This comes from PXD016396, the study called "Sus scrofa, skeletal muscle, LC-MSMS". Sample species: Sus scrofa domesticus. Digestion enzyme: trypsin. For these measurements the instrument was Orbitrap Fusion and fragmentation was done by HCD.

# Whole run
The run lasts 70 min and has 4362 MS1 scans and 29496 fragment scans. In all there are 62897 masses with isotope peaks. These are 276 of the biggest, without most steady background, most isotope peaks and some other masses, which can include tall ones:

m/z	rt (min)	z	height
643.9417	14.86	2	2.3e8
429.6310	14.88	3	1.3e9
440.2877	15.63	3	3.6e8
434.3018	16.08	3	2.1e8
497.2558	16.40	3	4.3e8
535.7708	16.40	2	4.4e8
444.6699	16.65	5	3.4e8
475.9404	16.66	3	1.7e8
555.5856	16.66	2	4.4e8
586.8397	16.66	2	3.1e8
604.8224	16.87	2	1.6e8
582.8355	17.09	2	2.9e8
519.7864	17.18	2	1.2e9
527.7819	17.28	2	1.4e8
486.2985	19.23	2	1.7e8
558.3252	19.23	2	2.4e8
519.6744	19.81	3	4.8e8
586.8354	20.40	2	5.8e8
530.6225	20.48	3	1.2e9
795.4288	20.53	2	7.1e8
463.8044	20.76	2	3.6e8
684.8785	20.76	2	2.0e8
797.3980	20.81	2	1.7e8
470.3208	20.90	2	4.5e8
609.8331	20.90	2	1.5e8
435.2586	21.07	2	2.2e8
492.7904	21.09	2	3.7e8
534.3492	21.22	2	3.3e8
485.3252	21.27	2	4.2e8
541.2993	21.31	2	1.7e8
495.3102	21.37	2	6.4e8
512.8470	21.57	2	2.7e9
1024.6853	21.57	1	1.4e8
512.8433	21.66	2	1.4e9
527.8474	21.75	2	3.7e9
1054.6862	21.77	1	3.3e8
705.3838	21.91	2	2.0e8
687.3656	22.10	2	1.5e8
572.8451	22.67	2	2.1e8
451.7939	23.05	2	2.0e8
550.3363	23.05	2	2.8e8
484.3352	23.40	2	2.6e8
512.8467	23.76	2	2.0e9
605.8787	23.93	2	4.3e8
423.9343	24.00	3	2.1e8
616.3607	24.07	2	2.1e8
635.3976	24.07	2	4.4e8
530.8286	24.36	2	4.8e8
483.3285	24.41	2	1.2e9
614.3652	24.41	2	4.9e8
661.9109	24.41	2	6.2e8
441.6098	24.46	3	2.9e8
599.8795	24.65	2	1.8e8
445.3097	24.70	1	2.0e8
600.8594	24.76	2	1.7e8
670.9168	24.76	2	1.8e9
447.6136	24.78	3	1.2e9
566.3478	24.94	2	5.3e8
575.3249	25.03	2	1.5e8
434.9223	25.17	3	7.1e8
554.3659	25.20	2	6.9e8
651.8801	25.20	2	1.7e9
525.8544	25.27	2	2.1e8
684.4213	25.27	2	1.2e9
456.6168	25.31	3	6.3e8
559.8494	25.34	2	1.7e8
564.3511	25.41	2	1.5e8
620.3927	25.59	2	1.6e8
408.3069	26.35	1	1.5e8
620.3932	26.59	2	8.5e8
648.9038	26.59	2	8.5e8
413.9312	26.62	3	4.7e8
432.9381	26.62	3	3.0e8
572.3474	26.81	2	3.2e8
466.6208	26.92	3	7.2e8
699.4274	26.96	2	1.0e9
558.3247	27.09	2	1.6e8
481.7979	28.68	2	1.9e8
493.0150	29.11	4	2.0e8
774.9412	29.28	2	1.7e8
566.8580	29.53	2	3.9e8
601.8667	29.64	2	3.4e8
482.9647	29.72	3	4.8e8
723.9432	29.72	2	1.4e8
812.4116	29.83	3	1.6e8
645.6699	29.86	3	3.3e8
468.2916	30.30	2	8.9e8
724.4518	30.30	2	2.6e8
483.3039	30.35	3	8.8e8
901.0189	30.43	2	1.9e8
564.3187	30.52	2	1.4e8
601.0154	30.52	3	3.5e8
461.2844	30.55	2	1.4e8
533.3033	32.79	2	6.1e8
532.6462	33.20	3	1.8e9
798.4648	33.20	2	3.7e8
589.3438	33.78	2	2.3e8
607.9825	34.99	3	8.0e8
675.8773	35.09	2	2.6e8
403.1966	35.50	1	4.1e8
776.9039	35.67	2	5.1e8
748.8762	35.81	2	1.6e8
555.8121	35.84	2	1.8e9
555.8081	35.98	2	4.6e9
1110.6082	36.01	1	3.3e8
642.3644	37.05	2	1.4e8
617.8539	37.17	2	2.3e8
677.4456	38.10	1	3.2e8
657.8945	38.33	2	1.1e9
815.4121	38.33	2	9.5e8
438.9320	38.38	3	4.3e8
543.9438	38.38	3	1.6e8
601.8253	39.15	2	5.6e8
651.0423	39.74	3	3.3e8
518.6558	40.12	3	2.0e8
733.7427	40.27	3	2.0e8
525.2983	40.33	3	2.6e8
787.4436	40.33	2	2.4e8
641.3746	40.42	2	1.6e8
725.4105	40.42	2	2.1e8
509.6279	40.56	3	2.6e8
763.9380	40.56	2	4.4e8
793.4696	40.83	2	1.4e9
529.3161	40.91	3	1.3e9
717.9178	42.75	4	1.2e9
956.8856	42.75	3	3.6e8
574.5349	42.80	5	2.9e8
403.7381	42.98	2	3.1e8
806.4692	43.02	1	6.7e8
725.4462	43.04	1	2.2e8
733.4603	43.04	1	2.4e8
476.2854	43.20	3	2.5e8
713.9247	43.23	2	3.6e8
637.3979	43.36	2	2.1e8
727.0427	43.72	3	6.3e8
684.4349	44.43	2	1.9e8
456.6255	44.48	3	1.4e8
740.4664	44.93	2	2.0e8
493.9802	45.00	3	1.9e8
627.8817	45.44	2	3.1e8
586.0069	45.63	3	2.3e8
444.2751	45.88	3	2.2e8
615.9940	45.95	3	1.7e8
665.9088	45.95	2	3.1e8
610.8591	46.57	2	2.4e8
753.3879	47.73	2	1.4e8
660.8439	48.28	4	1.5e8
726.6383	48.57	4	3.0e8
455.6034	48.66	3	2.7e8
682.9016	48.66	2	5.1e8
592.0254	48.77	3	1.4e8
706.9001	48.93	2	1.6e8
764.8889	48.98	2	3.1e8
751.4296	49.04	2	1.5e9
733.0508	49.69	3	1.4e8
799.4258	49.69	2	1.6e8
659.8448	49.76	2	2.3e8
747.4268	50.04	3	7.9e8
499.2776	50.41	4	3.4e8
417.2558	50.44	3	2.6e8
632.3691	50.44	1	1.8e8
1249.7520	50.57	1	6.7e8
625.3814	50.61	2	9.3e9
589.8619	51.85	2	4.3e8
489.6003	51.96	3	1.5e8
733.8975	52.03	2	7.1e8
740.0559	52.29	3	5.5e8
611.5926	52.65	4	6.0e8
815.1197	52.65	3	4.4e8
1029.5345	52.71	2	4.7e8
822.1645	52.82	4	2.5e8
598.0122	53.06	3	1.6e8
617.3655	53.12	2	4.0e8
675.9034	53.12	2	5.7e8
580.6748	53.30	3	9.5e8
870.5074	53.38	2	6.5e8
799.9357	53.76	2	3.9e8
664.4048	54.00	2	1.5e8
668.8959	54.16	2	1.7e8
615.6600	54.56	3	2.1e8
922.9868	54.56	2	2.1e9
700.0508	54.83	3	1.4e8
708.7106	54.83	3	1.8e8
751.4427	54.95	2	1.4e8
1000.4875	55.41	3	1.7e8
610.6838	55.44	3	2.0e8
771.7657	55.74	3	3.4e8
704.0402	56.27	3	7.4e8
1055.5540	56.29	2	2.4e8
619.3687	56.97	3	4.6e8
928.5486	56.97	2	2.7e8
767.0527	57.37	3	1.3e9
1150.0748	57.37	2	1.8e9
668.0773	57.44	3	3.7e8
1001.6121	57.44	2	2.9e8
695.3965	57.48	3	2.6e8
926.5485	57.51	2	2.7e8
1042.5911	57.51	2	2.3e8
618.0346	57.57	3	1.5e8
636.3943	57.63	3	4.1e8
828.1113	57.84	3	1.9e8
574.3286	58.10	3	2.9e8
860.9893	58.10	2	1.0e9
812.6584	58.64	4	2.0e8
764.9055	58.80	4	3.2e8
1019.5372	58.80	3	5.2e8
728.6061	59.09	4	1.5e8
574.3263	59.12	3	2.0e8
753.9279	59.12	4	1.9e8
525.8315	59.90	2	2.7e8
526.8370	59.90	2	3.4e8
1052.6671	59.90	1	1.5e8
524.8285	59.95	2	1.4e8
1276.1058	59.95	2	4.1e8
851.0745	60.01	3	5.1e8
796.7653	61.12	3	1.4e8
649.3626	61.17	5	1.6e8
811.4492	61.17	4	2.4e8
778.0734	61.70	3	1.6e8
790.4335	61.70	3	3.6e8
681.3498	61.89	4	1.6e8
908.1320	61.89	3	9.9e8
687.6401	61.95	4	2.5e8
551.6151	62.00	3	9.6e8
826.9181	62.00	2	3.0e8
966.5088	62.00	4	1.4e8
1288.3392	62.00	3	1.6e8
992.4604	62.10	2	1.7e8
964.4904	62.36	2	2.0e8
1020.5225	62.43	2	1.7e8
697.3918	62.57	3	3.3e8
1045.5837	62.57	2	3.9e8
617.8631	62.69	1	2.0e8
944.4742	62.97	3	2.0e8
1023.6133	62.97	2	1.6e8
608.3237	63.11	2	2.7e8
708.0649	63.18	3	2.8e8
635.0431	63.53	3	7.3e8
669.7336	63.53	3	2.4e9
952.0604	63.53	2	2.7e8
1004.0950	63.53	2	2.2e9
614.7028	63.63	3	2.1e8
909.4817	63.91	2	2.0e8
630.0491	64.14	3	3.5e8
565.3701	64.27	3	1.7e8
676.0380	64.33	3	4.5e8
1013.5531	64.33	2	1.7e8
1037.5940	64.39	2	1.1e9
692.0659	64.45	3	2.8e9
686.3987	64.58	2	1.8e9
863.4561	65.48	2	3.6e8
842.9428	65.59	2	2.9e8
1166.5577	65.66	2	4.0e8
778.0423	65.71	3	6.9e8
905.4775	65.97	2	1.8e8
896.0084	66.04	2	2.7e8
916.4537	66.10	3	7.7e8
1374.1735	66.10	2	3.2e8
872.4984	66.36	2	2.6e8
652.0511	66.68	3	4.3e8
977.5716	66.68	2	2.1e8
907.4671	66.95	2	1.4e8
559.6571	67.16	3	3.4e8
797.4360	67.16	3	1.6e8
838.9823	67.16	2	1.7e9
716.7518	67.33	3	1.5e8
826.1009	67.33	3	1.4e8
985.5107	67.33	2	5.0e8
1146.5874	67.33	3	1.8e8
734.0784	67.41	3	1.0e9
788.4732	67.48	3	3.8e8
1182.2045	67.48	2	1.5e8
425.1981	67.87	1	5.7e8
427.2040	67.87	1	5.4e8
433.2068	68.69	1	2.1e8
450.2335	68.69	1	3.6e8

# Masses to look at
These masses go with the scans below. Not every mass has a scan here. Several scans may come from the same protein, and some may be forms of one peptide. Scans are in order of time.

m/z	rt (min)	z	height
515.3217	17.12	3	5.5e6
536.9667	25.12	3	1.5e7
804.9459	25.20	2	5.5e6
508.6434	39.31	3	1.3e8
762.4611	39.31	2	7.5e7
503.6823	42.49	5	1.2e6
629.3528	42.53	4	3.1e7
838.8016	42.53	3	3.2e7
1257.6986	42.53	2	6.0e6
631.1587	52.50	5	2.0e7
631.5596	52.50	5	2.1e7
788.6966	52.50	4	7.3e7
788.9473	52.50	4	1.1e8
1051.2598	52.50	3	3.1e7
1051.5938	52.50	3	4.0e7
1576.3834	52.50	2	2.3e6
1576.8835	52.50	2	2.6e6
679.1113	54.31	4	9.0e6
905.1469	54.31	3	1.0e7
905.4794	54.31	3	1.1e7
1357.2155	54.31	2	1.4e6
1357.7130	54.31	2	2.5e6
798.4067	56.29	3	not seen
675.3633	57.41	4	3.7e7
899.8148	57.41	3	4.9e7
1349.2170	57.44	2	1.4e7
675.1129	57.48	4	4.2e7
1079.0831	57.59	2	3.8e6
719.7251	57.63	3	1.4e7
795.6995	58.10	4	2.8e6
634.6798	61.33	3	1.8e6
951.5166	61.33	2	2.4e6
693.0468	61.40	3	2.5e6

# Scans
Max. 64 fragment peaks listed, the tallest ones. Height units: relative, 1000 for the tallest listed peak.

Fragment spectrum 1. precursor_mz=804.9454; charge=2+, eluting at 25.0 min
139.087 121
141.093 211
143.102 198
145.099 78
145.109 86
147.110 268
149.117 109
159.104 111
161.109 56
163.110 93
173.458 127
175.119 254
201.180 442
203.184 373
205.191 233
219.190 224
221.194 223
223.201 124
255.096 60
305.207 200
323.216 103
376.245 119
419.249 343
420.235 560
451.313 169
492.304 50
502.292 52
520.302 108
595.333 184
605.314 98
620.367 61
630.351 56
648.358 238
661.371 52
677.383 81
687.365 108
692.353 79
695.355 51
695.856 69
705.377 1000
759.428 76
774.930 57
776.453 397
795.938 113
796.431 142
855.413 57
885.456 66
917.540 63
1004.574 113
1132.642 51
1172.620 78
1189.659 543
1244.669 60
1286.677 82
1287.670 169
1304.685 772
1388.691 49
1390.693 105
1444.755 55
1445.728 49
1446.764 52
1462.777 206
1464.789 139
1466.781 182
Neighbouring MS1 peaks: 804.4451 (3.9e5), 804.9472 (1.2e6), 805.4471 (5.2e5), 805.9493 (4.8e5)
Peak annotations: y1 at 175.119, y4 at 917.540, y5 at 1004.574, y6 at 1132.642, y7 at 1189.659, y7^2 at 595.333, b1 at 420.235, b3 at 605.314, b4 at 692.353, b5 at 855.413, y7-NH3 at 1172.620, parent-H2O^2 at 795.938, parent-NH3^2 at 796.431
Top hit: (+304.21)-DGQSYK(+304.21)FR (99%)

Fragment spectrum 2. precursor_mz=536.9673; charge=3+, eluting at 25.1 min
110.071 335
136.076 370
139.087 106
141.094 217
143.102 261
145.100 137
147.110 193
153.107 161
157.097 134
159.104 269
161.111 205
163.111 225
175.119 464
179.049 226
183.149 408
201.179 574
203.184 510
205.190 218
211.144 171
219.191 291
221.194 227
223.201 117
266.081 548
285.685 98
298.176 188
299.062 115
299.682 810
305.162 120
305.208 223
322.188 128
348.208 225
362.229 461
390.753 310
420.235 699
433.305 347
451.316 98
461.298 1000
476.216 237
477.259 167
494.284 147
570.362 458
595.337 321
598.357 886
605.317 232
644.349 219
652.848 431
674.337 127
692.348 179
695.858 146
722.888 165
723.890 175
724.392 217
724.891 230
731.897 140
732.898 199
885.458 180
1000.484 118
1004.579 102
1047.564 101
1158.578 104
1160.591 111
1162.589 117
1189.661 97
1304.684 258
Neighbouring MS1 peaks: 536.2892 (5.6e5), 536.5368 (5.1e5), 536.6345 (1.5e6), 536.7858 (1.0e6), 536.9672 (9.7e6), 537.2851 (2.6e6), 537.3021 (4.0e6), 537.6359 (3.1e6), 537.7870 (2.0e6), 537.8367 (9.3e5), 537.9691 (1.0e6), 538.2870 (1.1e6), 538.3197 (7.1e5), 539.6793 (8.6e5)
Same neutral mass as scan 1, in a different charge state and at about the same time. Shared peaks include that scan's b1, b3, b4, y1, y5, y7 and y7^2.
Peak annotations: y1 at 175.119, y2 at 322.188, y5 at 1004.579, y7 at 1189.661, y7^2 at 595.337, b1 at 420.235, b2 at 477.259, b3 at 605.317, b4 at 692.348, b6^2 at 644.349, y2-NH3 at 305.162, y5-NH3^2 at 494.284, b4-H2O at 674.337, Y immonium at 136.076
Top hit: (+304.21)-DGQSYK(+304.21)FR (99%)

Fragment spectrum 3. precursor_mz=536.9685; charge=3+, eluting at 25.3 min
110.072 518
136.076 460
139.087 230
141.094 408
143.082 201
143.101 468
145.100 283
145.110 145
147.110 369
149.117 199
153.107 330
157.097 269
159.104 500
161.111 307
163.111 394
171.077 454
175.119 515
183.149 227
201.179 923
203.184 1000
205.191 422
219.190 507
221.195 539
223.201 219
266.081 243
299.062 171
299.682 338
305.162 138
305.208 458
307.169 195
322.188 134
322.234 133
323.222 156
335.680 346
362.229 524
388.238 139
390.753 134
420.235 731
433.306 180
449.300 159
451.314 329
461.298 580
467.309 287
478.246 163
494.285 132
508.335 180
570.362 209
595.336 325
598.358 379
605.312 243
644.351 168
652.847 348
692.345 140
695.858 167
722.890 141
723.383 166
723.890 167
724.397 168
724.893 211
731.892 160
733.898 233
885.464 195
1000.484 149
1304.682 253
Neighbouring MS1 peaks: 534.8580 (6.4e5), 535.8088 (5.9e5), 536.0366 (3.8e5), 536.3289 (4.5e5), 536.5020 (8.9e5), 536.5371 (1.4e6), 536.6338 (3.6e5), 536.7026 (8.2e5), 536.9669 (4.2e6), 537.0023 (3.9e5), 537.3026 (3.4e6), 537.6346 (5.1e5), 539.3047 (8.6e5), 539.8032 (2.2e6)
The same precursor as scan 2 and at about the same time. The peaks in common include that scan's b1, b3, b4, b6^2, y1, y2 and y7^2.
Peak annotations: y1 at 175.119, y2 at 322.188, y7^2 at 595.336, b1 at 420.235, b3 at 605.312, b4 at 692.345, b6^2 at 644.351, y2-NH3 at 305.162, y5-NH3^2 at 494.285, Y immonium at 136.076, intact tag at 305.208
Top hit: (+304.21)-DGQSYK(+304.21)FR (98%)

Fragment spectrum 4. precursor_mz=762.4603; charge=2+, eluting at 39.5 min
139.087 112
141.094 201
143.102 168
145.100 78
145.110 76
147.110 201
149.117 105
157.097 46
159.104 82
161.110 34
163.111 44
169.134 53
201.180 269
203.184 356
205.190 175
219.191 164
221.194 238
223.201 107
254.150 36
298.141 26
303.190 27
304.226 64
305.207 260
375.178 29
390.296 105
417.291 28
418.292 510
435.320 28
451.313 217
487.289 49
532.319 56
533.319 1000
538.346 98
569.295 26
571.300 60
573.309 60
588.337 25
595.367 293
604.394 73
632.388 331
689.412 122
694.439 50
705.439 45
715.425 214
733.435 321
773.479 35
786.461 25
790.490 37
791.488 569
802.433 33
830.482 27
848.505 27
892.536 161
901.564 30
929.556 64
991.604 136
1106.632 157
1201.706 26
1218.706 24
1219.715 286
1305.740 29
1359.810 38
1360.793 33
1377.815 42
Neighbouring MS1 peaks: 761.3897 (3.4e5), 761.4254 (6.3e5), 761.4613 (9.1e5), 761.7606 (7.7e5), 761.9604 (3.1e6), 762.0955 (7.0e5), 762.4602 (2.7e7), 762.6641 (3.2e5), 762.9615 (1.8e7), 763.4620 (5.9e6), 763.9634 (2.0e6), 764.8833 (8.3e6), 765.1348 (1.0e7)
Peak annotations: y1 at 451.313, y2 at 538.346, y3 at 595.367, y4 at 694.439, y5 at 791.488, y6 at 892.536, y7 at 991.604, y8 at 1106.632, b1 at 418.292, b2 at 533.319, b3 at 632.388, b4 at 733.435, b5 at 830.482, b6 at 929.556, y5-H2O at 773.479, b4-H2O at 715.425, a1 at 390.296, a3 at 604.394, a4 at 705.439, a6 at 901.564, int(VG) at 157.097, int(PVG) at 254.150
Top hit: (+304.21)-IDVTPVGSK(+304.21) (99%)

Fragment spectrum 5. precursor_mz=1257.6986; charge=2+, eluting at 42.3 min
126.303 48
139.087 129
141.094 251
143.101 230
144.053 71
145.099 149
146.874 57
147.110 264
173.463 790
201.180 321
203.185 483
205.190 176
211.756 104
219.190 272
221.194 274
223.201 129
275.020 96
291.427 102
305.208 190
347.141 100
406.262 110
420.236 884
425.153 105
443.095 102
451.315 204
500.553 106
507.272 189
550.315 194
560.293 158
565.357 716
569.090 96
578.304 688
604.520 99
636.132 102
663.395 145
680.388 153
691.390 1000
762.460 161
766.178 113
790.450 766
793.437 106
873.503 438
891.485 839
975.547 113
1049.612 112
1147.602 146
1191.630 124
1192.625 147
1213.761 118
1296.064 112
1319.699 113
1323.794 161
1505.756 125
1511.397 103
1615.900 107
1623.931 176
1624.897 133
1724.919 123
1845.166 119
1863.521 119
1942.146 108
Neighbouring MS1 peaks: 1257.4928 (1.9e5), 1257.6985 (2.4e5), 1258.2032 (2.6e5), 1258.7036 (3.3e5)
Peak annotations: y1 at 451.315, y3 at 565.357, y4 at 680.388, y6 at 891.485, y7 at 1323.794, b1 at 420.236, b2 at 507.272, b3 at 578.304, b4 at 691.390, b5 at 790.450, b8 at 1191.630, b9 at 1623.931, b12^2 at 975.547, b3-H2O at 560.293, b6-H2O at 873.503, a3 at 550.315, a4 at 663.395, b8 iso1 at 1192.625
Top hit: (+304.21)-DSALVTWNK(+304.21)PNDGGK(+304.21) (99%)

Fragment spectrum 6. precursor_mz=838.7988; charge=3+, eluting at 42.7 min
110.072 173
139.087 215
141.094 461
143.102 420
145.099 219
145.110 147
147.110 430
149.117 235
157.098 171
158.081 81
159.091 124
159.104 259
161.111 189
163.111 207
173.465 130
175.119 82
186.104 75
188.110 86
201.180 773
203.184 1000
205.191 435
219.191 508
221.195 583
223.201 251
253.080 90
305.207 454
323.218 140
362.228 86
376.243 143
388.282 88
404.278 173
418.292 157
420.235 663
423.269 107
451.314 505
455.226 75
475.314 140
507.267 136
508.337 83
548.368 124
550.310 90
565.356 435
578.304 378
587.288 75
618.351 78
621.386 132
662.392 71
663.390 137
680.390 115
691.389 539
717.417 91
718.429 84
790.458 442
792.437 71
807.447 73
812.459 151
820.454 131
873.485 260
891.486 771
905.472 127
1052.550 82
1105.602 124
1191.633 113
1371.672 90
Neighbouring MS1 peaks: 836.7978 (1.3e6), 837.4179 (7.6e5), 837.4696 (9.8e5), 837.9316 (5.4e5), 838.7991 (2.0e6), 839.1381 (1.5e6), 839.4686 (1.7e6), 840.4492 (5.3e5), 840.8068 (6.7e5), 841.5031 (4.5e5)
The same neutral mass as scan 5, at another charge and at about the same time. The peaks in common include that scan's b3, b4, b5, b8, y1, y3, y4 and y6.
Peak annotations: y1 at 451.314, y2 at 508.337, y3 at 565.356, y4 at 680.390, y6 at 891.486, y7^2 at 662.392, b1 at 420.235, b2 at 507.267, b3 at 578.304, b4 at 691.389, b5 at 790.458, b8 at 1191.633, b9^2 at 812.459, b6-H2O at 873.485, a3 at 550.310, a4 at 663.390, W immonium at 159.091
Top hit: (+304.21)-DSALVTWNK(+304.21)PNDGGK(+304.21) (99%)

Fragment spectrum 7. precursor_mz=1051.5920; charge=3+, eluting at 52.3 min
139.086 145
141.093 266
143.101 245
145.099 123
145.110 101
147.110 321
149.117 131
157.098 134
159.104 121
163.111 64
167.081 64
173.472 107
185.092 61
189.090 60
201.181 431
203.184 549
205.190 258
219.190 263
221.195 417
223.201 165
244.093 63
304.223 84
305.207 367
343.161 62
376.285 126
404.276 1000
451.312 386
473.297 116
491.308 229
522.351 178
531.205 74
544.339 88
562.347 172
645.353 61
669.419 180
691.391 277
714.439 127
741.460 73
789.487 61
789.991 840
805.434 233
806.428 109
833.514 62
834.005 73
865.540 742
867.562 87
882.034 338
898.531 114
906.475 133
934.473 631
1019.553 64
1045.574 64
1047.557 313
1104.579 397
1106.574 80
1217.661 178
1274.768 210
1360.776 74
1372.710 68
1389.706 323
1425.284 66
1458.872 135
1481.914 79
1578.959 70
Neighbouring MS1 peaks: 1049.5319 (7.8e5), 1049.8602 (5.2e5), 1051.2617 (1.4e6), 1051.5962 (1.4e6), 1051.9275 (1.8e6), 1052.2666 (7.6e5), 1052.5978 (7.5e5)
Peak annotations: y1 at 451.312, y2 at 522.351, y3 at 669.419, y5 at 865.540, y8 at 1481.914, y8^2 at 741.460, y9 at 1578.959, y9^2 at 789.991, y10^2 at 833.514, y11^2 at 882.034, b1 at 404.276, b2 at 491.308, b3 at 562.347, b4 at 691.391, b5 at 805.434, b6 at 934.473, b7 at 1047.557, b8 at 1104.579, b9 at 1217.661, b11 at 1389.706, b2-H2O at 473.297, b3-H2O at 544.339, a1 at 376.285, a6 at 906.475, parent-NH3^3 at 1045.574, int(PS-CO) at 157.098, int(PS-H2O) at 167.081, int(PS) at 185.092, int(EN) at 244.093, int(GIGD) at 343.161, int(PPSK(+304.21)) at 714.439, int(PSPPSK(+304.21)) at 898.531
Top hit: (+304.21)-VSAENEIGIGDPSPPSK(+304.21)PVFAK(+304.21) isolated at M+1 (99%)

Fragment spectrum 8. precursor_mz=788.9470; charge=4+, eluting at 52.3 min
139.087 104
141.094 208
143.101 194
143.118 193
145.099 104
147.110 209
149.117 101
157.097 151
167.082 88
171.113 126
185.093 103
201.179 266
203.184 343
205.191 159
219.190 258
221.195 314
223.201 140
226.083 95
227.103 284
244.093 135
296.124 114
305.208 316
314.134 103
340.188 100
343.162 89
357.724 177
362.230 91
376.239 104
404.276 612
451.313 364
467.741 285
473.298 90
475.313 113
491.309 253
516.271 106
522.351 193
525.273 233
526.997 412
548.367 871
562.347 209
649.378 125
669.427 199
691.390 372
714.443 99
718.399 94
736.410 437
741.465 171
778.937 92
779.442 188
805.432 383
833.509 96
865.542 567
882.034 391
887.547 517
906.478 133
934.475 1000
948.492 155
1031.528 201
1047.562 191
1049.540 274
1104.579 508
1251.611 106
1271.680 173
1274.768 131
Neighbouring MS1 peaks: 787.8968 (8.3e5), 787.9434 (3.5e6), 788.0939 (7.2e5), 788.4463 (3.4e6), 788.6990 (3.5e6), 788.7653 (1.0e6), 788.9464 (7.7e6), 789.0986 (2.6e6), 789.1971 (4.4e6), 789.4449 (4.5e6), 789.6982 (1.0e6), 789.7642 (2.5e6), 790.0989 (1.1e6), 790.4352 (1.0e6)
Peak annotations: y1 at 451.313, y2 at 522.351, y3 at 669.427, y5 at 865.542, y8^2 at 741.465, y9^3 at 526.997, y10^2 at 833.509, y11^2 at 882.034, b1 at 404.276, b2 at 491.309, b3 at 562.347, b4 at 691.390, b5 at 805.432, b6 at 934.475, b7 at 1047.562, b8 at 1104.579, y4-NH3^2 at 376.239, b2-H2O at 473.298, a6 at 906.478, int(IG-CO) at 143.118, int(PS-CO) at 157.097, int(PS-H2O) at 167.082, int(IG) at 171.113, int(PS) at 185.093, int(EN-H2O) at 226.083, int(EN) at 244.093, int(GIGD) at 343.162, int(PPSK(+304.21)) at 714.443
Top hit: (+304.21)-VSAENEIGIGDPSPPSK(+304.21)PVFAK(+304.21) isolated at M+1 (99%)

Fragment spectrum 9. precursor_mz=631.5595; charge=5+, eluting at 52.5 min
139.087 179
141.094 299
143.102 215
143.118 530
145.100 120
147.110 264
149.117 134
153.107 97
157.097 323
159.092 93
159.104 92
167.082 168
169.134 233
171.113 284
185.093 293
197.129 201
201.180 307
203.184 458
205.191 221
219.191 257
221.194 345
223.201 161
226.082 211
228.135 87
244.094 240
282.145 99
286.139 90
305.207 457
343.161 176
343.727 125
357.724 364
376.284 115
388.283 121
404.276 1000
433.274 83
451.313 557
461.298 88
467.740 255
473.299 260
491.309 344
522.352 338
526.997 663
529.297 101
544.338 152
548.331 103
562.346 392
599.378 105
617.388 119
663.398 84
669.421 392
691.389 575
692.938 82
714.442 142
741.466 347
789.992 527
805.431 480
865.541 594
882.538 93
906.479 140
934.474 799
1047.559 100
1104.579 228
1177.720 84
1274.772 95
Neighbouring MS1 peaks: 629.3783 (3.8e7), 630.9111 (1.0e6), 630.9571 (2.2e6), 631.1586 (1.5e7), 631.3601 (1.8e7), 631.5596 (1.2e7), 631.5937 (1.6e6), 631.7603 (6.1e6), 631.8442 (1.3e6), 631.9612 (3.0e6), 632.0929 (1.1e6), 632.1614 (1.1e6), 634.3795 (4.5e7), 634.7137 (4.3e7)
Peak annotations: y1 at 451.313, y2 at 522.352, y3 at 669.421, y5 at 865.541, y5^2 at 433.274, y7^2 at 692.938, y8^2 at 741.466, y9^2 at 789.992, y9^3 at 526.997, b1 at 404.276, b2 at 491.309, b3 at 562.346, b4 at 691.389, b5 at 805.431, b6 at 934.474, b7 at 1047.559, b8 at 1104.579, b2-H2O at 473.299, b3-H2O at 544.338, a1 at 376.284, a4 at 663.398, a6 at 906.479, int(IG-CO) at 143.118, int(PS-CO) at 157.097, int(PS-H2O) at 167.082, int(PV-CO) at 169.134, int(IG) at 171.113, int(PS) at 185.093, int(PV) at 197.129, int(EN-H2O) at 226.082, int(GIG) at 228.135, int(EN) at 244.094, int(PSP) at 282.145, int(IGD) at 286.139, int(GIGD) at 343.161, int(PSK(+304.21)-H2O) at 599.378, int(PSK(+304.21)) at 617.388, int(PPSK(+304.21)) at 714.442
Top hit: (+304.21)-VSAENEIGIGDPSPPSK(+304.21)PVFAK(+304.21) isolated at M+2 (99%)

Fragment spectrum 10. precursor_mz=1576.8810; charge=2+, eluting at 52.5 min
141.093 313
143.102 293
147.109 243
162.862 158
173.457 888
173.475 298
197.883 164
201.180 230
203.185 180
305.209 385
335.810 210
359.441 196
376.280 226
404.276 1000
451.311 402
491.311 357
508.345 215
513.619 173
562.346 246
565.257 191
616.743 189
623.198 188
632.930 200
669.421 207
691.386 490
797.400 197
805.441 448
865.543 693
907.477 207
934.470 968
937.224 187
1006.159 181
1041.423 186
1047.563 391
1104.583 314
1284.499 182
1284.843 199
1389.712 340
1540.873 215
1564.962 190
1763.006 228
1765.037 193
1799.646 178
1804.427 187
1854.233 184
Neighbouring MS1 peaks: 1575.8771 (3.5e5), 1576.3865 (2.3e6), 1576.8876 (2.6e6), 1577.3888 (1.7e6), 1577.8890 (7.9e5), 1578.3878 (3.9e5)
Peak annotations: y1 at 451.311, y3 at 669.421, y5 at 865.543, b1 at 404.276, b2 at 491.311, b3 at 562.346, b4 at 691.386, b5 at 805.441, b6 at 934.470, b7 at 1047.563, b8 at 1104.583, b11 at 1389.712, a1 at 376.280, intact tag at 305.209
Top hit: (+304.21)-VSAENEIGIGDPSPPSK(+304.21)PVFAK(+304.21) isolated at M+1 (99%)

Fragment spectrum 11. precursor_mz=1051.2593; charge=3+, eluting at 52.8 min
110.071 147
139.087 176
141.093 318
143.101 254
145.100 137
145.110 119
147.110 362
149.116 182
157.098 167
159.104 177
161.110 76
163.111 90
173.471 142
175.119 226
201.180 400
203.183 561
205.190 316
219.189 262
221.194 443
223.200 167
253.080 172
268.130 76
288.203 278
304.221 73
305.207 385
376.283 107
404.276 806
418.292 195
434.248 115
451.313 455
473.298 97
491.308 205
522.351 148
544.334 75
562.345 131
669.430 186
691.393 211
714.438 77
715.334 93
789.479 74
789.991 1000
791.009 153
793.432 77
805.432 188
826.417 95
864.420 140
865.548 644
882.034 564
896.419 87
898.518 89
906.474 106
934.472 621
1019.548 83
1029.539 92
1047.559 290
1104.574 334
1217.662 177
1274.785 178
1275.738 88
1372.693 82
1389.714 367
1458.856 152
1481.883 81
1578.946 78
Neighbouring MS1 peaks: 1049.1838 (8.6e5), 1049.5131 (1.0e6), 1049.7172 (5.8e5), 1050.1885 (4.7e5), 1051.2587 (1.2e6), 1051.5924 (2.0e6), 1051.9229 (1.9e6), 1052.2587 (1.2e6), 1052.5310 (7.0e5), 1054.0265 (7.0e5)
Peak annotations: y1 at 451.313, y2 at 522.351, y3 at 669.430, y5 at 865.548, y9 at 1578.946, y9^2 at 789.991, y11^2 at 882.034, b1 at 404.276, b2 at 491.308, b3 at 562.345, b4 at 691.393, b5 at 805.432, b6 at 934.472, b7 at 1047.559, b8 at 1104.574, b9 at 1217.662, b11 at 1389.714, b2-H2O at 473.298, b3-H2O at 544.334, b7-H2O at 1029.539, b11-NH3 at 1372.693, a1 at 376.283, a6 at 906.474, int(PPSK(+304.21)) at 714.438
Top hit: (+304.21)-VSAENEIGIGDPSPPSK(+304.21)PVFAK(+304.21) (99%)

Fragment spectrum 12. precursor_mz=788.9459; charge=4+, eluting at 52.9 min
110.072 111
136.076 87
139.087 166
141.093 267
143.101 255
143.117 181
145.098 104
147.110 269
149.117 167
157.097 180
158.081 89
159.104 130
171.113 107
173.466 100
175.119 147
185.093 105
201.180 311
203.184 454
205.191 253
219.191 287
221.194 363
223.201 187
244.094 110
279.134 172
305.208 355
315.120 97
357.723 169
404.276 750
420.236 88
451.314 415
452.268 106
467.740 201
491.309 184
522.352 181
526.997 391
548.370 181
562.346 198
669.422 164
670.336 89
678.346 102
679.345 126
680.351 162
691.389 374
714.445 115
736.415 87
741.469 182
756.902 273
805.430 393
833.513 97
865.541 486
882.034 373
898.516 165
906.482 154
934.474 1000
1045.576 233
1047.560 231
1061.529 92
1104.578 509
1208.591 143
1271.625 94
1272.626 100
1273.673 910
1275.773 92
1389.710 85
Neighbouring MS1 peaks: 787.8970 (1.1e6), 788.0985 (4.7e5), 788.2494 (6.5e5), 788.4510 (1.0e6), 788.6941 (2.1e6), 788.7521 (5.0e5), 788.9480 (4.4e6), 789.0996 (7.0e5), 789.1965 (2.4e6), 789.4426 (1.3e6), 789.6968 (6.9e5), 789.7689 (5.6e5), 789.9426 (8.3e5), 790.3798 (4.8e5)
Peak annotations: y1 at 451.314, y2 at 522.352, y3 at 669.422, y5 at 865.541, y8^2 at 741.469, y9^3 at 526.997, y10^2 at 833.513, y11^2 at 882.034, b1 at 404.276, b2 at 491.309, b3 at 562.346, b4 at 691.389, b5 at 805.430, b6 at 934.474, b7 at 1047.560, b8 at 1104.578, b11 at 1389.710, a6 at 906.482, int(IG-CO) at 143.117, int(PS-CO) at 157.097, int(IG) at 171.113, int(PS) at 185.093, int(EN) at 244.094, int(PPSK(+304.21)) at 714.445
Top hit: (+304.21)-VSAENEIGIGDPSPPSK(+304.21)PVFAK(+304.21) isolated at M+1 (99%)

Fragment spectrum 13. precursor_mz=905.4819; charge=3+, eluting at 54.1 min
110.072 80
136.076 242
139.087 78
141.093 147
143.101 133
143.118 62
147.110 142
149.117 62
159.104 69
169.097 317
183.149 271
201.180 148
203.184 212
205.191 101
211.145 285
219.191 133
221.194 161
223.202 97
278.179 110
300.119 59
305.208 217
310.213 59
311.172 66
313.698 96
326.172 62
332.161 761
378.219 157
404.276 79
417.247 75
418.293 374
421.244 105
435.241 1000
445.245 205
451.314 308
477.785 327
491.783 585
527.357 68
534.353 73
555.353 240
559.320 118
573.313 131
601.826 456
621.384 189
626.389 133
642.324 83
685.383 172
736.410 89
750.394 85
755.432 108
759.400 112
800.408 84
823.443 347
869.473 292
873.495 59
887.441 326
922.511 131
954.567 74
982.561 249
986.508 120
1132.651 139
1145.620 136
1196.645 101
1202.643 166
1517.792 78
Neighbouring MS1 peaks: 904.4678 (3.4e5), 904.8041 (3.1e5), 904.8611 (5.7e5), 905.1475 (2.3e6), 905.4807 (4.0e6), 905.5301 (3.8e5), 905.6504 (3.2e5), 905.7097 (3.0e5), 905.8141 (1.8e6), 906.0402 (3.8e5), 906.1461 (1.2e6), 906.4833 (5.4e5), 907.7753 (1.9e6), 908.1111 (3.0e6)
Peak annotations: y1 at 451.314, y3 at 685.383, y4 at 800.408, y5 at 887.441, y6 at 986.508, y8 at 1196.645, b1 at 418.293, b2 at 555.353, b2^2 at 278.179, b3 at 626.389, b3^2 at 313.698, b4 at 755.432, b4^2 at 378.219, b5 at 869.473, b5^2 at 435.241, b6 at 982.561, b6^2 at 491.783, b7 at 1145.620, b7^2 at 573.313, b8 at 1202.643, b8^2 at 601.826, b11 at 1517.792, b11^2 at 759.400, y2-CH4SO at 534.353, y3-CH4SO at 621.384, y4-CH4SO at 736.410, y5-CH4SO at 823.443, y6-CH4SO at 922.511, y8-CH4SO at 1132.651, b11-H2O^2 at 750.394, a2 at 527.357, a6 at 954.567, int(PL-CO) at 183.149, int(PL) at 211.145, int(SDP) at 300.119, int(PLV) at 310.213, int(DPL) at 326.172, H immonium at 110.072, Y immonium at 136.076
Top hit: (+304.21)-IHAENLYGISDPLVSDSM(+15.99)K(+304.21) isolated at M+1 (99%)

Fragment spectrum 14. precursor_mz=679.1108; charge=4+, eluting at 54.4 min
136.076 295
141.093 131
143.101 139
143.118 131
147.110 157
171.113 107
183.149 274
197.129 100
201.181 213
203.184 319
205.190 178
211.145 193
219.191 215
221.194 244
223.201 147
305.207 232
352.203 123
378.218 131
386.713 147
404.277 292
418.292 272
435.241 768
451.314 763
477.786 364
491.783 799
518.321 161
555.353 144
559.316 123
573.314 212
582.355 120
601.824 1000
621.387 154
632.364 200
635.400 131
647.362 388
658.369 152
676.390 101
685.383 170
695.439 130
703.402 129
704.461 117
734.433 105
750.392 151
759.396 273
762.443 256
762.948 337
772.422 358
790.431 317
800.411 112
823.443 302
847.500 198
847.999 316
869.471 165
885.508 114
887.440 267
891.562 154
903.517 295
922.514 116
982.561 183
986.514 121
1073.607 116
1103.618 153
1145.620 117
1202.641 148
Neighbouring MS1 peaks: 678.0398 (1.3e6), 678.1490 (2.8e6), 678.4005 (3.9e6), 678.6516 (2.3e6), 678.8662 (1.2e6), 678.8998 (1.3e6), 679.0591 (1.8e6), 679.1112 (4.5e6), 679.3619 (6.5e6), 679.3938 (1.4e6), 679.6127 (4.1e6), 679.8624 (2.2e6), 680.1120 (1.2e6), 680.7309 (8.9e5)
Peak annotations: y1 at 451.314, y3 at 685.383, y4 at 800.411, y5 at 887.440, y6 at 986.514, b1 at 418.292, b2 at 555.353, b4^2 at 378.218, b5 at 869.471, b5^2 at 435.241, b6 at 982.561, b6^2 at 491.783, b7 at 1145.620, b7^2 at 573.314, b8 at 1202.641, b8^2 at 601.824, b9^2 at 658.369, b11^2 at 759.396, y3-CH4SO at 621.387, y5-CH4SO at 823.443, y6-CH4SO at 922.514, b11-H2O^2 at 750.392, int(GI-CO) at 143.118, int(GI) at 171.113, int(PL-CO) at 183.149, int(PL) at 211.145, Y immonium at 136.076
Top hit: (+304.21)-IHAENLYGISDPLVSDSM(+15.99)K(+304.21) (99%)

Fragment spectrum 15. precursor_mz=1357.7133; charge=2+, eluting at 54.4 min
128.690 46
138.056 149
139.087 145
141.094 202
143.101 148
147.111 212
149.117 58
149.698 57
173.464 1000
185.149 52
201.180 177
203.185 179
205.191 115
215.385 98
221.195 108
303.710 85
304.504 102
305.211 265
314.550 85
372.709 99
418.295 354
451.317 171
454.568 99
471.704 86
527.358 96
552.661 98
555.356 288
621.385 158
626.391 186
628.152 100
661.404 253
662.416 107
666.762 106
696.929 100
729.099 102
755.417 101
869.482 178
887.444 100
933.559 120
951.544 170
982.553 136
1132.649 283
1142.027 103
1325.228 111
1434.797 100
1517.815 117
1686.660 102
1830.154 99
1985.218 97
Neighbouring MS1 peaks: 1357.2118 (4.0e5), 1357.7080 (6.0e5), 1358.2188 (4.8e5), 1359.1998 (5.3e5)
Peak annotations: y1 at 451.317, y5 at 887.444, b1 at 418.295, b2 at 555.356, b3 at 626.391, b5 at 869.482, b6 at 982.553, y3-CH4SO at 621.385, y8-CH4SO at 1132.649, a2 at 527.358, parent-CH4SO^2 at 1325.228, intact tag at 305.211
Top hit: (+304.21)-IHAENLYGISDPLVSDSM(+15.99)K(+304.21) isolated at M+1 (90%)

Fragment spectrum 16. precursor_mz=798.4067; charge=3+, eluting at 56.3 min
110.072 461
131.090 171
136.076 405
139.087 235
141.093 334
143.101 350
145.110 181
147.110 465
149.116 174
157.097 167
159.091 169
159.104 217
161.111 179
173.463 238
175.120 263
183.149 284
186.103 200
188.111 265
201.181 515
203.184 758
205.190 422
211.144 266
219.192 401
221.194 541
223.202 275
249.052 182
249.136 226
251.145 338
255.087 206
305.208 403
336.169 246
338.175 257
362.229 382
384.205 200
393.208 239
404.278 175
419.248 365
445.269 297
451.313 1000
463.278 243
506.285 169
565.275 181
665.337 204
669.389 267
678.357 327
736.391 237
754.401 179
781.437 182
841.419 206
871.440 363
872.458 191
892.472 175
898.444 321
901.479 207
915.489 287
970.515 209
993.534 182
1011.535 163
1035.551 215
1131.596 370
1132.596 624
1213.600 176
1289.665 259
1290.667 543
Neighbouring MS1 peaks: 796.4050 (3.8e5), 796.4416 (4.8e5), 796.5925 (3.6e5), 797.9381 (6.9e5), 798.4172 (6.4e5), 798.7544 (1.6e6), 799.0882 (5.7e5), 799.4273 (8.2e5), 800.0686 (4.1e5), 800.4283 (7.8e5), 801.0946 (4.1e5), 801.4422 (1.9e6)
Peak annotations: y1 at 451.313, y3 at 669.389, y5 at 871.440, y6 at 970.515, b2 at 251.145, b5 at 565.275, b6 at 678.357, b7 at 841.419, b8 at 898.444, b9 at 1011.535, b11 at 1213.600, y4-NH3^2 at 384.205, b9-H2O at 993.534, H immonium at 110.072, Y immonium at 136.076
Top hit: IHAENLYGISDPLVSDSMK(+304.21) (99%)

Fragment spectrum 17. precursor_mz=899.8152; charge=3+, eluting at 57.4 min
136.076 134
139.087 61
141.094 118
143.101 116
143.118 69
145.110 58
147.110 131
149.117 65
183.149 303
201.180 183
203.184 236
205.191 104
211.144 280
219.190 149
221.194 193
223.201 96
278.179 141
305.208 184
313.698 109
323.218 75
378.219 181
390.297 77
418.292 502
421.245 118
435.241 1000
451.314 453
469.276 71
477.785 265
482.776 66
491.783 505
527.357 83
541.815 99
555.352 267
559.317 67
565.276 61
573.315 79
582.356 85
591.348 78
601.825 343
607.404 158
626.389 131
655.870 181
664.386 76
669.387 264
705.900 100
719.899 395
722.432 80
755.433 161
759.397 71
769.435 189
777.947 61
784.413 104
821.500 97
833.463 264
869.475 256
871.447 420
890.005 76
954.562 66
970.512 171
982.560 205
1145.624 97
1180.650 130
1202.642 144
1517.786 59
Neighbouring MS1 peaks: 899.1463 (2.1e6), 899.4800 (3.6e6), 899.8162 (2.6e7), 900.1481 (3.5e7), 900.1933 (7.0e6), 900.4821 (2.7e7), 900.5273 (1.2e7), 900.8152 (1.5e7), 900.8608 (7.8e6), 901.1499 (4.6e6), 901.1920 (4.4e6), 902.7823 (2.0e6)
Against scan 16, this peptide measures about 304.23 Da heavier. Shared peaks include that scan's y1, y3, y5 and y6. Moved by the same mass: scan 16's b7 to 1145.624.
Peak annotations: y1 at 451.314, y2 at 582.356, y3 at 669.387, y4 at 784.413, y5 at 871.447, y6 at 970.512, y8 at 1180.650, b1 at 418.292, b2 at 555.352, b2^2 at 278.179, b3 at 626.389, b3^2 at 313.698, b4 at 755.433, b4^2 at 378.219, b5 at 869.475, b5^2 at 435.241, b6 at 982.560, b6^2 at 491.783, b7 at 1145.624, b7^2 at 573.315, b8 at 1202.642, b8^2 at 601.825, b11 at 1517.786, b11^2 at 759.397, b6-H2O^2 at 482.776, a1 at 390.297, a2 at 527.357, a6 at 954.562, int(PL-CO) at 183.149, int(PL) at 211.144, Y immonium at 136.076
Top hit: (+304.21)-IHAENLYGISDPLVSDSMK(+304.21) (99%)

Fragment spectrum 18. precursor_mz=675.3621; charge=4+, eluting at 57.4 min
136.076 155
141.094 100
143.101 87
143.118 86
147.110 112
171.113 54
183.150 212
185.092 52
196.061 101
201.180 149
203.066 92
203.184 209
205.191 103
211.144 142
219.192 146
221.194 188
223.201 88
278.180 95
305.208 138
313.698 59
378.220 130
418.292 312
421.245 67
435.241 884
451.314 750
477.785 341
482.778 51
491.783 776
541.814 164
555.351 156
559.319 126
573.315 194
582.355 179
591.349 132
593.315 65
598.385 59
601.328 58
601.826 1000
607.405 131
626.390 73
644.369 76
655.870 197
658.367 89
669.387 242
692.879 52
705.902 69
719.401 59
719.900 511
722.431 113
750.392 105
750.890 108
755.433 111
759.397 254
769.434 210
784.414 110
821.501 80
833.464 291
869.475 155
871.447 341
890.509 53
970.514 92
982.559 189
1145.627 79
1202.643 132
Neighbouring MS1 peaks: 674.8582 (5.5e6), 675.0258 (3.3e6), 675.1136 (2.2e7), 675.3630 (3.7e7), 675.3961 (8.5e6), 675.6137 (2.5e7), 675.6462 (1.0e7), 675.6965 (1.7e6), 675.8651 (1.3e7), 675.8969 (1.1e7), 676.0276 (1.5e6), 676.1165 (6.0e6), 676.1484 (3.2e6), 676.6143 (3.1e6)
Peak annotations: y1 at 451.314, y2 at 582.355, y3 at 669.387, y4 at 784.414, y5 at 871.447, y6 at 970.514, b1 at 418.292, b2 at 555.351, b2^2 at 278.180, b3 at 626.390, b3^2 at 313.698, b4 at 755.433, b4^2 at 378.220, b5 at 869.475, b5^2 at 435.241, b6 at 982.559, b6^2 at 491.783, b7 at 1145.627, b7^2 at 573.315, b8 at 1202.643, b8^2 at 601.826, b9^2 at 658.367, b11^2 at 759.397, b6-H2O^2 at 482.778, b8-NH3^2 at 593.315, b10-H2O^2 at 692.879, b11-H2O^2 at 750.392, int(GI-CO) at 143.118, int(GI) at 171.113, int(PL-CO) at 183.150, int(SD) at 203.066, int(PL) at 211.144, Y immonium at 136.076, b11-H2O^2 iso1 at 750.890
Top hit: (+304.21)-IHAENLYGISDPLVSDSMK(+304.21) isolated at M+1 (99%)

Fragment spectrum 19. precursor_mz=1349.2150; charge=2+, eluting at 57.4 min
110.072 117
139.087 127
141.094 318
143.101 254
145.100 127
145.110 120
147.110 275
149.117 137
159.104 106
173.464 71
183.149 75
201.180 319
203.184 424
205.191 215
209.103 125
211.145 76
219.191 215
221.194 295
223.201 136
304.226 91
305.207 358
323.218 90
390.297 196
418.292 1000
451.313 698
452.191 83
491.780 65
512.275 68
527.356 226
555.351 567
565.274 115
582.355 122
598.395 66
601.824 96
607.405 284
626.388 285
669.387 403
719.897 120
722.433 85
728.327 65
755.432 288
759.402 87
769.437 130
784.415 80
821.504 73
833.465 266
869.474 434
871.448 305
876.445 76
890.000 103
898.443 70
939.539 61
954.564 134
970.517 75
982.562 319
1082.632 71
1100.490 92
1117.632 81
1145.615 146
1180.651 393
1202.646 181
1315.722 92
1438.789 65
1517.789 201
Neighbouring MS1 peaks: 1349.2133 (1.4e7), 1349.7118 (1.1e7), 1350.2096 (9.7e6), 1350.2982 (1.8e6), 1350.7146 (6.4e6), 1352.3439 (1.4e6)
Same neutral mass as scan 17, in a different charge state and at about the same time. Shared peaks include scan 17's b11^2, y1, y2, y3, y4, y5, y6 and y8.
Peak annotations: y1 at 451.313, y2 at 582.355, y3 at 669.387, y4 at 784.415, y5 at 871.448, y6 at 970.517, y8 at 1180.651, b1 at 418.292, b2 at 555.351, b3 at 626.388, b4 at 755.432, b5 at 869.474, b6 at 982.562, b7 at 1145.615, b8 at 1202.646, b9 at 1315.722, b11 at 1517.789, b11^2 at 759.402, a1 at 390.297, a2 at 527.356, a3 at 598.395, a6 at 954.564, a7 at 1117.632, int(PL-CO) at 183.149, int(HA) at 209.103, int(PL) at 211.145, H immonium at 110.072
Top hit: (+304.21)-IHAENLYGISDPLVSDSMK(+304.21) (99%)

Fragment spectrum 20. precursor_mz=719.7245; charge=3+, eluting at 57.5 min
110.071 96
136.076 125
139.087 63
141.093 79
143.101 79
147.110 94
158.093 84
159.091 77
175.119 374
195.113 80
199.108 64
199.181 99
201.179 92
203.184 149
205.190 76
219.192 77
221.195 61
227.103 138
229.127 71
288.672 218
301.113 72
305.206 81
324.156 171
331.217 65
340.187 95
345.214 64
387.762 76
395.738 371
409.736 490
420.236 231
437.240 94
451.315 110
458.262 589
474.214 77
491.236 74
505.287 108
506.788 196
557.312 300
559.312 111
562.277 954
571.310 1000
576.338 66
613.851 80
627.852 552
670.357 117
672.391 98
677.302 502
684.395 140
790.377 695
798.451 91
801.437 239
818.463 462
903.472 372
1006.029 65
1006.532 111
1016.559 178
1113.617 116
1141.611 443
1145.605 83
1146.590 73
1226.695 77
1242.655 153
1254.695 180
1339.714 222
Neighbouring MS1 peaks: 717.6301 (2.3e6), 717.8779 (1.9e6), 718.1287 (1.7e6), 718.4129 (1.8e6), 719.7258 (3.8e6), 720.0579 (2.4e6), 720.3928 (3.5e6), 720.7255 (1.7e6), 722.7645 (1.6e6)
Peak annotations: y1 at 175.119, y4 at 491.236, y5 at 562.277, y6 at 677.302, y7 at 790.377, y8 at 903.472, y9 at 1016.559, y10 at 1145.605, y11 at 1242.655, y12 at 1339.714, y12^2 at 670.357, b1 at 420.236, b2 at 576.338, b2^2 at 288.672, b3^2 at 345.214, b4 at 818.463, b4^2 at 409.736, b5^2 at 458.262, b6^2 at 506.788, b7 at 1141.611, b7^2 at 571.310, b8 at 1254.695, b8^2 at 627.852, b9^2 at 684.395, b11^2 at 798.451, y1-NH3 at 158.093, y2-NH3 at 229.127, y4-NH3 at 474.214, b2-NH3 at 559.312, b3-NH3 at 672.391, b4-NH3 at 801.437, a7 at 1113.617, a8 at 1226.695, int(PP) at 195.113, int(EP-CO) at 199.108, int(EP) at 227.103, int(DAN) at 301.113, int(EPP) at 324.156, int(LEP) at 340.187, int(LEPP) at 437.240
Top hit: (+304.21)-DRLEPPELILDANMAR (99%)

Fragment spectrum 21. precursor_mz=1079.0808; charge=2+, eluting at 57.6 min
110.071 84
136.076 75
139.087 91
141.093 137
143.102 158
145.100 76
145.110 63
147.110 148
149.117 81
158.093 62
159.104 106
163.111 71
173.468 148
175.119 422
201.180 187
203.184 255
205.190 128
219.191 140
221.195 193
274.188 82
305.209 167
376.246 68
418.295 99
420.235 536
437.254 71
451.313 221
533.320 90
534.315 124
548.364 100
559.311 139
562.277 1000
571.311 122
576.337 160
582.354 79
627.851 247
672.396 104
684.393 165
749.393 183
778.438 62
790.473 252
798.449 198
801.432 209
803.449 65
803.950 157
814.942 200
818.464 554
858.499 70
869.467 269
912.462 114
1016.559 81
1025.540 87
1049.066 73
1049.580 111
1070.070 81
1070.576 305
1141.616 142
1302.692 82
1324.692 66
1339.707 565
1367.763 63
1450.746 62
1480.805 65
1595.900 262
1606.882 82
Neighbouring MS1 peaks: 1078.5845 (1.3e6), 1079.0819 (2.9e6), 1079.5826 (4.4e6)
Same neutral mass as scan 20, in a different charge state and at about the same time. Shared peaks include that scan's b7, b8^2, b9^2, b11^2, y1, y5, y9 and y12.
Peak annotations: y1 at 175.119, y5 at 562.277, y9 at 1016.559, y12 at 1339.707, y15^2 at 869.467, b1 at 420.235, b2 at 576.337, b4 at 818.464, b7 at 1141.616, b8^2 at 627.851, b9 at 1367.763, b9^2 at 684.393, b11 at 1595.900, b11^2 at 798.449, y1-NH3 at 158.093, y13-H2O at 1450.746, b2-NH3 at 559.311, b3-NH3 at 672.396, b4-NH3 at 801.432, a4 at 790.473, parent-H2O^2 at 1070.070, parent-NH3^2 at 1070.576
Top hit: (+304.21)-DRLEPPELILDANMAR (99%)

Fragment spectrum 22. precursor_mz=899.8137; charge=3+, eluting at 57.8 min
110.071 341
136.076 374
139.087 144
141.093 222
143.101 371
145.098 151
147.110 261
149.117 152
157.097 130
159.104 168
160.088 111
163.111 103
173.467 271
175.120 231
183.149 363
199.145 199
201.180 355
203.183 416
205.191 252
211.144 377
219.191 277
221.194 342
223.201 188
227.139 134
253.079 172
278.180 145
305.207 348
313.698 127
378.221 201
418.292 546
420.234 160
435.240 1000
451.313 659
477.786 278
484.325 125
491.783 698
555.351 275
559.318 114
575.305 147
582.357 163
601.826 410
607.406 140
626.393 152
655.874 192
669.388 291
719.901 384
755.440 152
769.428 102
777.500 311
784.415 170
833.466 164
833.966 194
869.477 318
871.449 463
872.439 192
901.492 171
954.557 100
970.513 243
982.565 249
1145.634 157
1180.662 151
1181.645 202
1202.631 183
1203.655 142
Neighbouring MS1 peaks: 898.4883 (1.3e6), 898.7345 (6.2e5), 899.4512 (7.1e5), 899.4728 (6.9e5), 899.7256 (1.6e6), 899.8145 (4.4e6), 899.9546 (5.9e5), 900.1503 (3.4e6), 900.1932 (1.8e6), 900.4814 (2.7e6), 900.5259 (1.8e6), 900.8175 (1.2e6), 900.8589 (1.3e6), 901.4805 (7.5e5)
The same neutral mass as scan 19, in a different charge state and at about the same time. Shared peaks include that scan's b8, y1, y2, y3, y4, y5, y6 and y8.
Peak annotations: y1 at 451.313, y2 at 582.357, y3 at 669.388, y4 at 784.415, y5 at 871.449, y6 at 970.513, y8 at 1180.662, b1 at 418.292, b2 at 555.351, b2^2 at 278.180, b3 at 626.393, b3^2 at 313.698, b4 at 755.440, b4^2 at 378.221, b5 at 869.477, b5^2 at 435.240, b6 at 982.565, b6^2 at 491.783, b7 at 1145.634, b8 at 1202.631, b8^2 at 601.826, int(PL-CO) at 183.149, int(PL) at 211.144, H immonium at 110.071, Y immonium at 136.076
Top hit: (+304.21)-IHAENLYGISDPLVSDSMK(+304.21) (99%)

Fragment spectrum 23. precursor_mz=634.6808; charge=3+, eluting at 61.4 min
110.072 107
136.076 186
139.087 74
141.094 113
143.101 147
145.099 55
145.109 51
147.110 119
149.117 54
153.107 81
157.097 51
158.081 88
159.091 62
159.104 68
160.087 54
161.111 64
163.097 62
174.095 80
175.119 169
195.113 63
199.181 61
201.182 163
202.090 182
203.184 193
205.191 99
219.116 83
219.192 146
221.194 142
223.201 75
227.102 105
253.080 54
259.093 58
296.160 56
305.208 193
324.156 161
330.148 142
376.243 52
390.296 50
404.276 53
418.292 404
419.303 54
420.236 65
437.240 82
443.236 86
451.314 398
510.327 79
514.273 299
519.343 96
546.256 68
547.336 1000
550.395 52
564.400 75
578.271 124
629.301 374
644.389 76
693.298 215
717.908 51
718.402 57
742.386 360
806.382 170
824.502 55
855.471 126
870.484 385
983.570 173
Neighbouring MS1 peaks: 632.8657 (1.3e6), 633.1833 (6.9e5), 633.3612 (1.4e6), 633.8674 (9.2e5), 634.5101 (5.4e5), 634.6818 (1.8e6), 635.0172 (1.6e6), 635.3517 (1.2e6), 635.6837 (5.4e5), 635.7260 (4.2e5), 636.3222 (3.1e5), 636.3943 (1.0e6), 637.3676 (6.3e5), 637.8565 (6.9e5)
Peak annotations: y1 at 175.119, y5 at 578.271, y6 at 693.298, y7 at 806.382, b1 at 418.292, b2 at 547.336, b3 at 644.389, b5 at 870.484, b6 at 983.570, y4-CH4SO at 443.236, y5-CH4SO at 514.273, y6-CH4SO at 629.301, y7-CH4SO at 742.386, y8-CH4SO at 855.471, a1 at 390.296, a2 at 519.343, int(EPP) at 324.156, int(PPEL) at 437.240
Top hit: (+304.21)-LEPPELILDANM(+15.99)AR (99%)

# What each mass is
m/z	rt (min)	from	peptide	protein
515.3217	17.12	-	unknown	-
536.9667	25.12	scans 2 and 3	(+304.21)-DGQSYK(+304.21)FR	Titin (A0A480SN35)
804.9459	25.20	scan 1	(+304.21)-DGQSYK(+304.21)FR	Titin (A0A480SN35)
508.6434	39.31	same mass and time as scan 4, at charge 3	(+304.21)-IDVTPVGSK(+304.21)	Titin (A0A480SN35)
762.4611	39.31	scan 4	(+304.21)-IDVTPVGSK(+304.21)	Titin (A0A480SN35)
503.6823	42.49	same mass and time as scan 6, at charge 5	(+304.21)-DSALVTWNK(+304.21)PNDGGK(+304.21)	Titin (A0A480SN35)
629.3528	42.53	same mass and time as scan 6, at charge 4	(+304.21)-DSALVTWNK(+304.21)PNDGGK(+304.21)	Titin (A0A480SN35)
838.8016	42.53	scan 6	(+304.21)-DSALVTWNK(+304.21)PNDGGK(+304.21)	Titin (A0A480SN35)
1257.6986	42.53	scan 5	(+304.21)-DSALVTWNK(+304.21)PNDGGK(+304.21)	Titin (A0A480SN35)
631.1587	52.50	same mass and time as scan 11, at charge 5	(+304.21)-VSAENEIGIGDPSPPSK(+304.21)PVFAK(+304.21)	Titin (A0A480SN35)
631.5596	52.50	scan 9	(+304.21)-VSAENEIGIGDPSPPSK(+304.21)PVFAK(+304.21) isolated at M+2	Titin (A0A480SN35)
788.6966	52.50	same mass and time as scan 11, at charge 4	(+304.21)-VSAENEIGIGDPSPPSK(+304.21)PVFAK(+304.21)	Titin (A0A480SN35)
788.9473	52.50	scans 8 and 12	(+304.21)-VSAENEIGIGDPSPPSK(+304.21)PVFAK(+304.21) isolated at M+1	Titin (A0A480SN35)
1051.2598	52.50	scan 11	(+304.21)-VSAENEIGIGDPSPPSK(+304.21)PVFAK(+304.21)	Titin (A0A480SN35)
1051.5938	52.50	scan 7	(+304.21)-VSAENEIGIGDPSPPSK(+304.21)PVFAK(+304.21) isolated at M+1	Titin (A0A480SN35)
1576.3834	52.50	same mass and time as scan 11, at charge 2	(+304.21)-VSAENEIGIGDPSPPSK(+304.21)PVFAK(+304.21)	Titin (A0A480SN35)
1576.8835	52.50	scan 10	(+304.21)-VSAENEIGIGDPSPPSK(+304.21)PVFAK(+304.21) isolated at M+1	Titin (A0A480SN35)
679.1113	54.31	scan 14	(+304.21)-IHAENLYGISDPLVSDSM(+15.99)K(+304.21)	Titin (A0A480SN35)
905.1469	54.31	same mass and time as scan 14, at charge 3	(+304.21)-IHAENLYGISDPLVSDSM(+15.99)K(+304.21)	Titin (A0A480SN35)
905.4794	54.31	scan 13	(+304.21)-IHAENLYGISDPLVSDSM(+15.99)K(+304.21) isolated at M+1	Titin (A0A480SN35)
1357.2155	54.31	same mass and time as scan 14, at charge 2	(+304.21)-IHAENLYGISDPLVSDSM(+15.99)K(+304.21)	Titin (A0A480SN35)
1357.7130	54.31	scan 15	(+304.21)-IHAENLYGISDPLVSDSM(+15.99)K(+304.21) isolated at M+1	Titin (A0A480SN35)
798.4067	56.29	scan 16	IHAENLYGISDPLVSDSMK(+304.21)	Titin (A0A480SN35)
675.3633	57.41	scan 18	(+304.21)-IHAENLYGISDPLVSDSMK(+304.21) isolated at M+1	Titin (A0A480SN35)
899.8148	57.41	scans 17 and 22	(+304.21)-IHAENLYGISDPLVSDSMK(+304.21)	Titin (A0A480SN35)
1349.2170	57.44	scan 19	(+304.21)-IHAENLYGISDPLVSDSMK(+304.21)	Titin (A0A480SN35)
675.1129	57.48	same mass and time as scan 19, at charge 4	(+304.21)-IHAENLYGISDPLVSDSMK(+304.21)	Titin (A0A480SN35)
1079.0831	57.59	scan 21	(+304.21)-DRLEPPELILDANMAR	Titin (A0A480SN35)
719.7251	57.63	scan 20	(+304.21)-DRLEPPELILDANMAR	Titin (A0A480SN35)
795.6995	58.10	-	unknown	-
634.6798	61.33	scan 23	(+304.21)-LEPPELILDANM(+15.99)AR	Titin (A0A480SN35)
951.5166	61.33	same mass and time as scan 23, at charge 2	(+304.21)-LEPPELILDANM(+15.99)AR	Titin (A0A480SN35)
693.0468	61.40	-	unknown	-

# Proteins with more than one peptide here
- Scans 1, 2, 3, 4, 5, 6, 7, 8, 9, 10, 11, 12, 13, 14, 15, 16, 17, 18, 19, 20, 21, 22 and 23: 7 peptides of Titin (A0A480SN35). These scans cover residues 11761-11779, 11801-11815, 11861-11882, 11956-11963, 11986-12001 and 12040-12048 of its 28113 residues.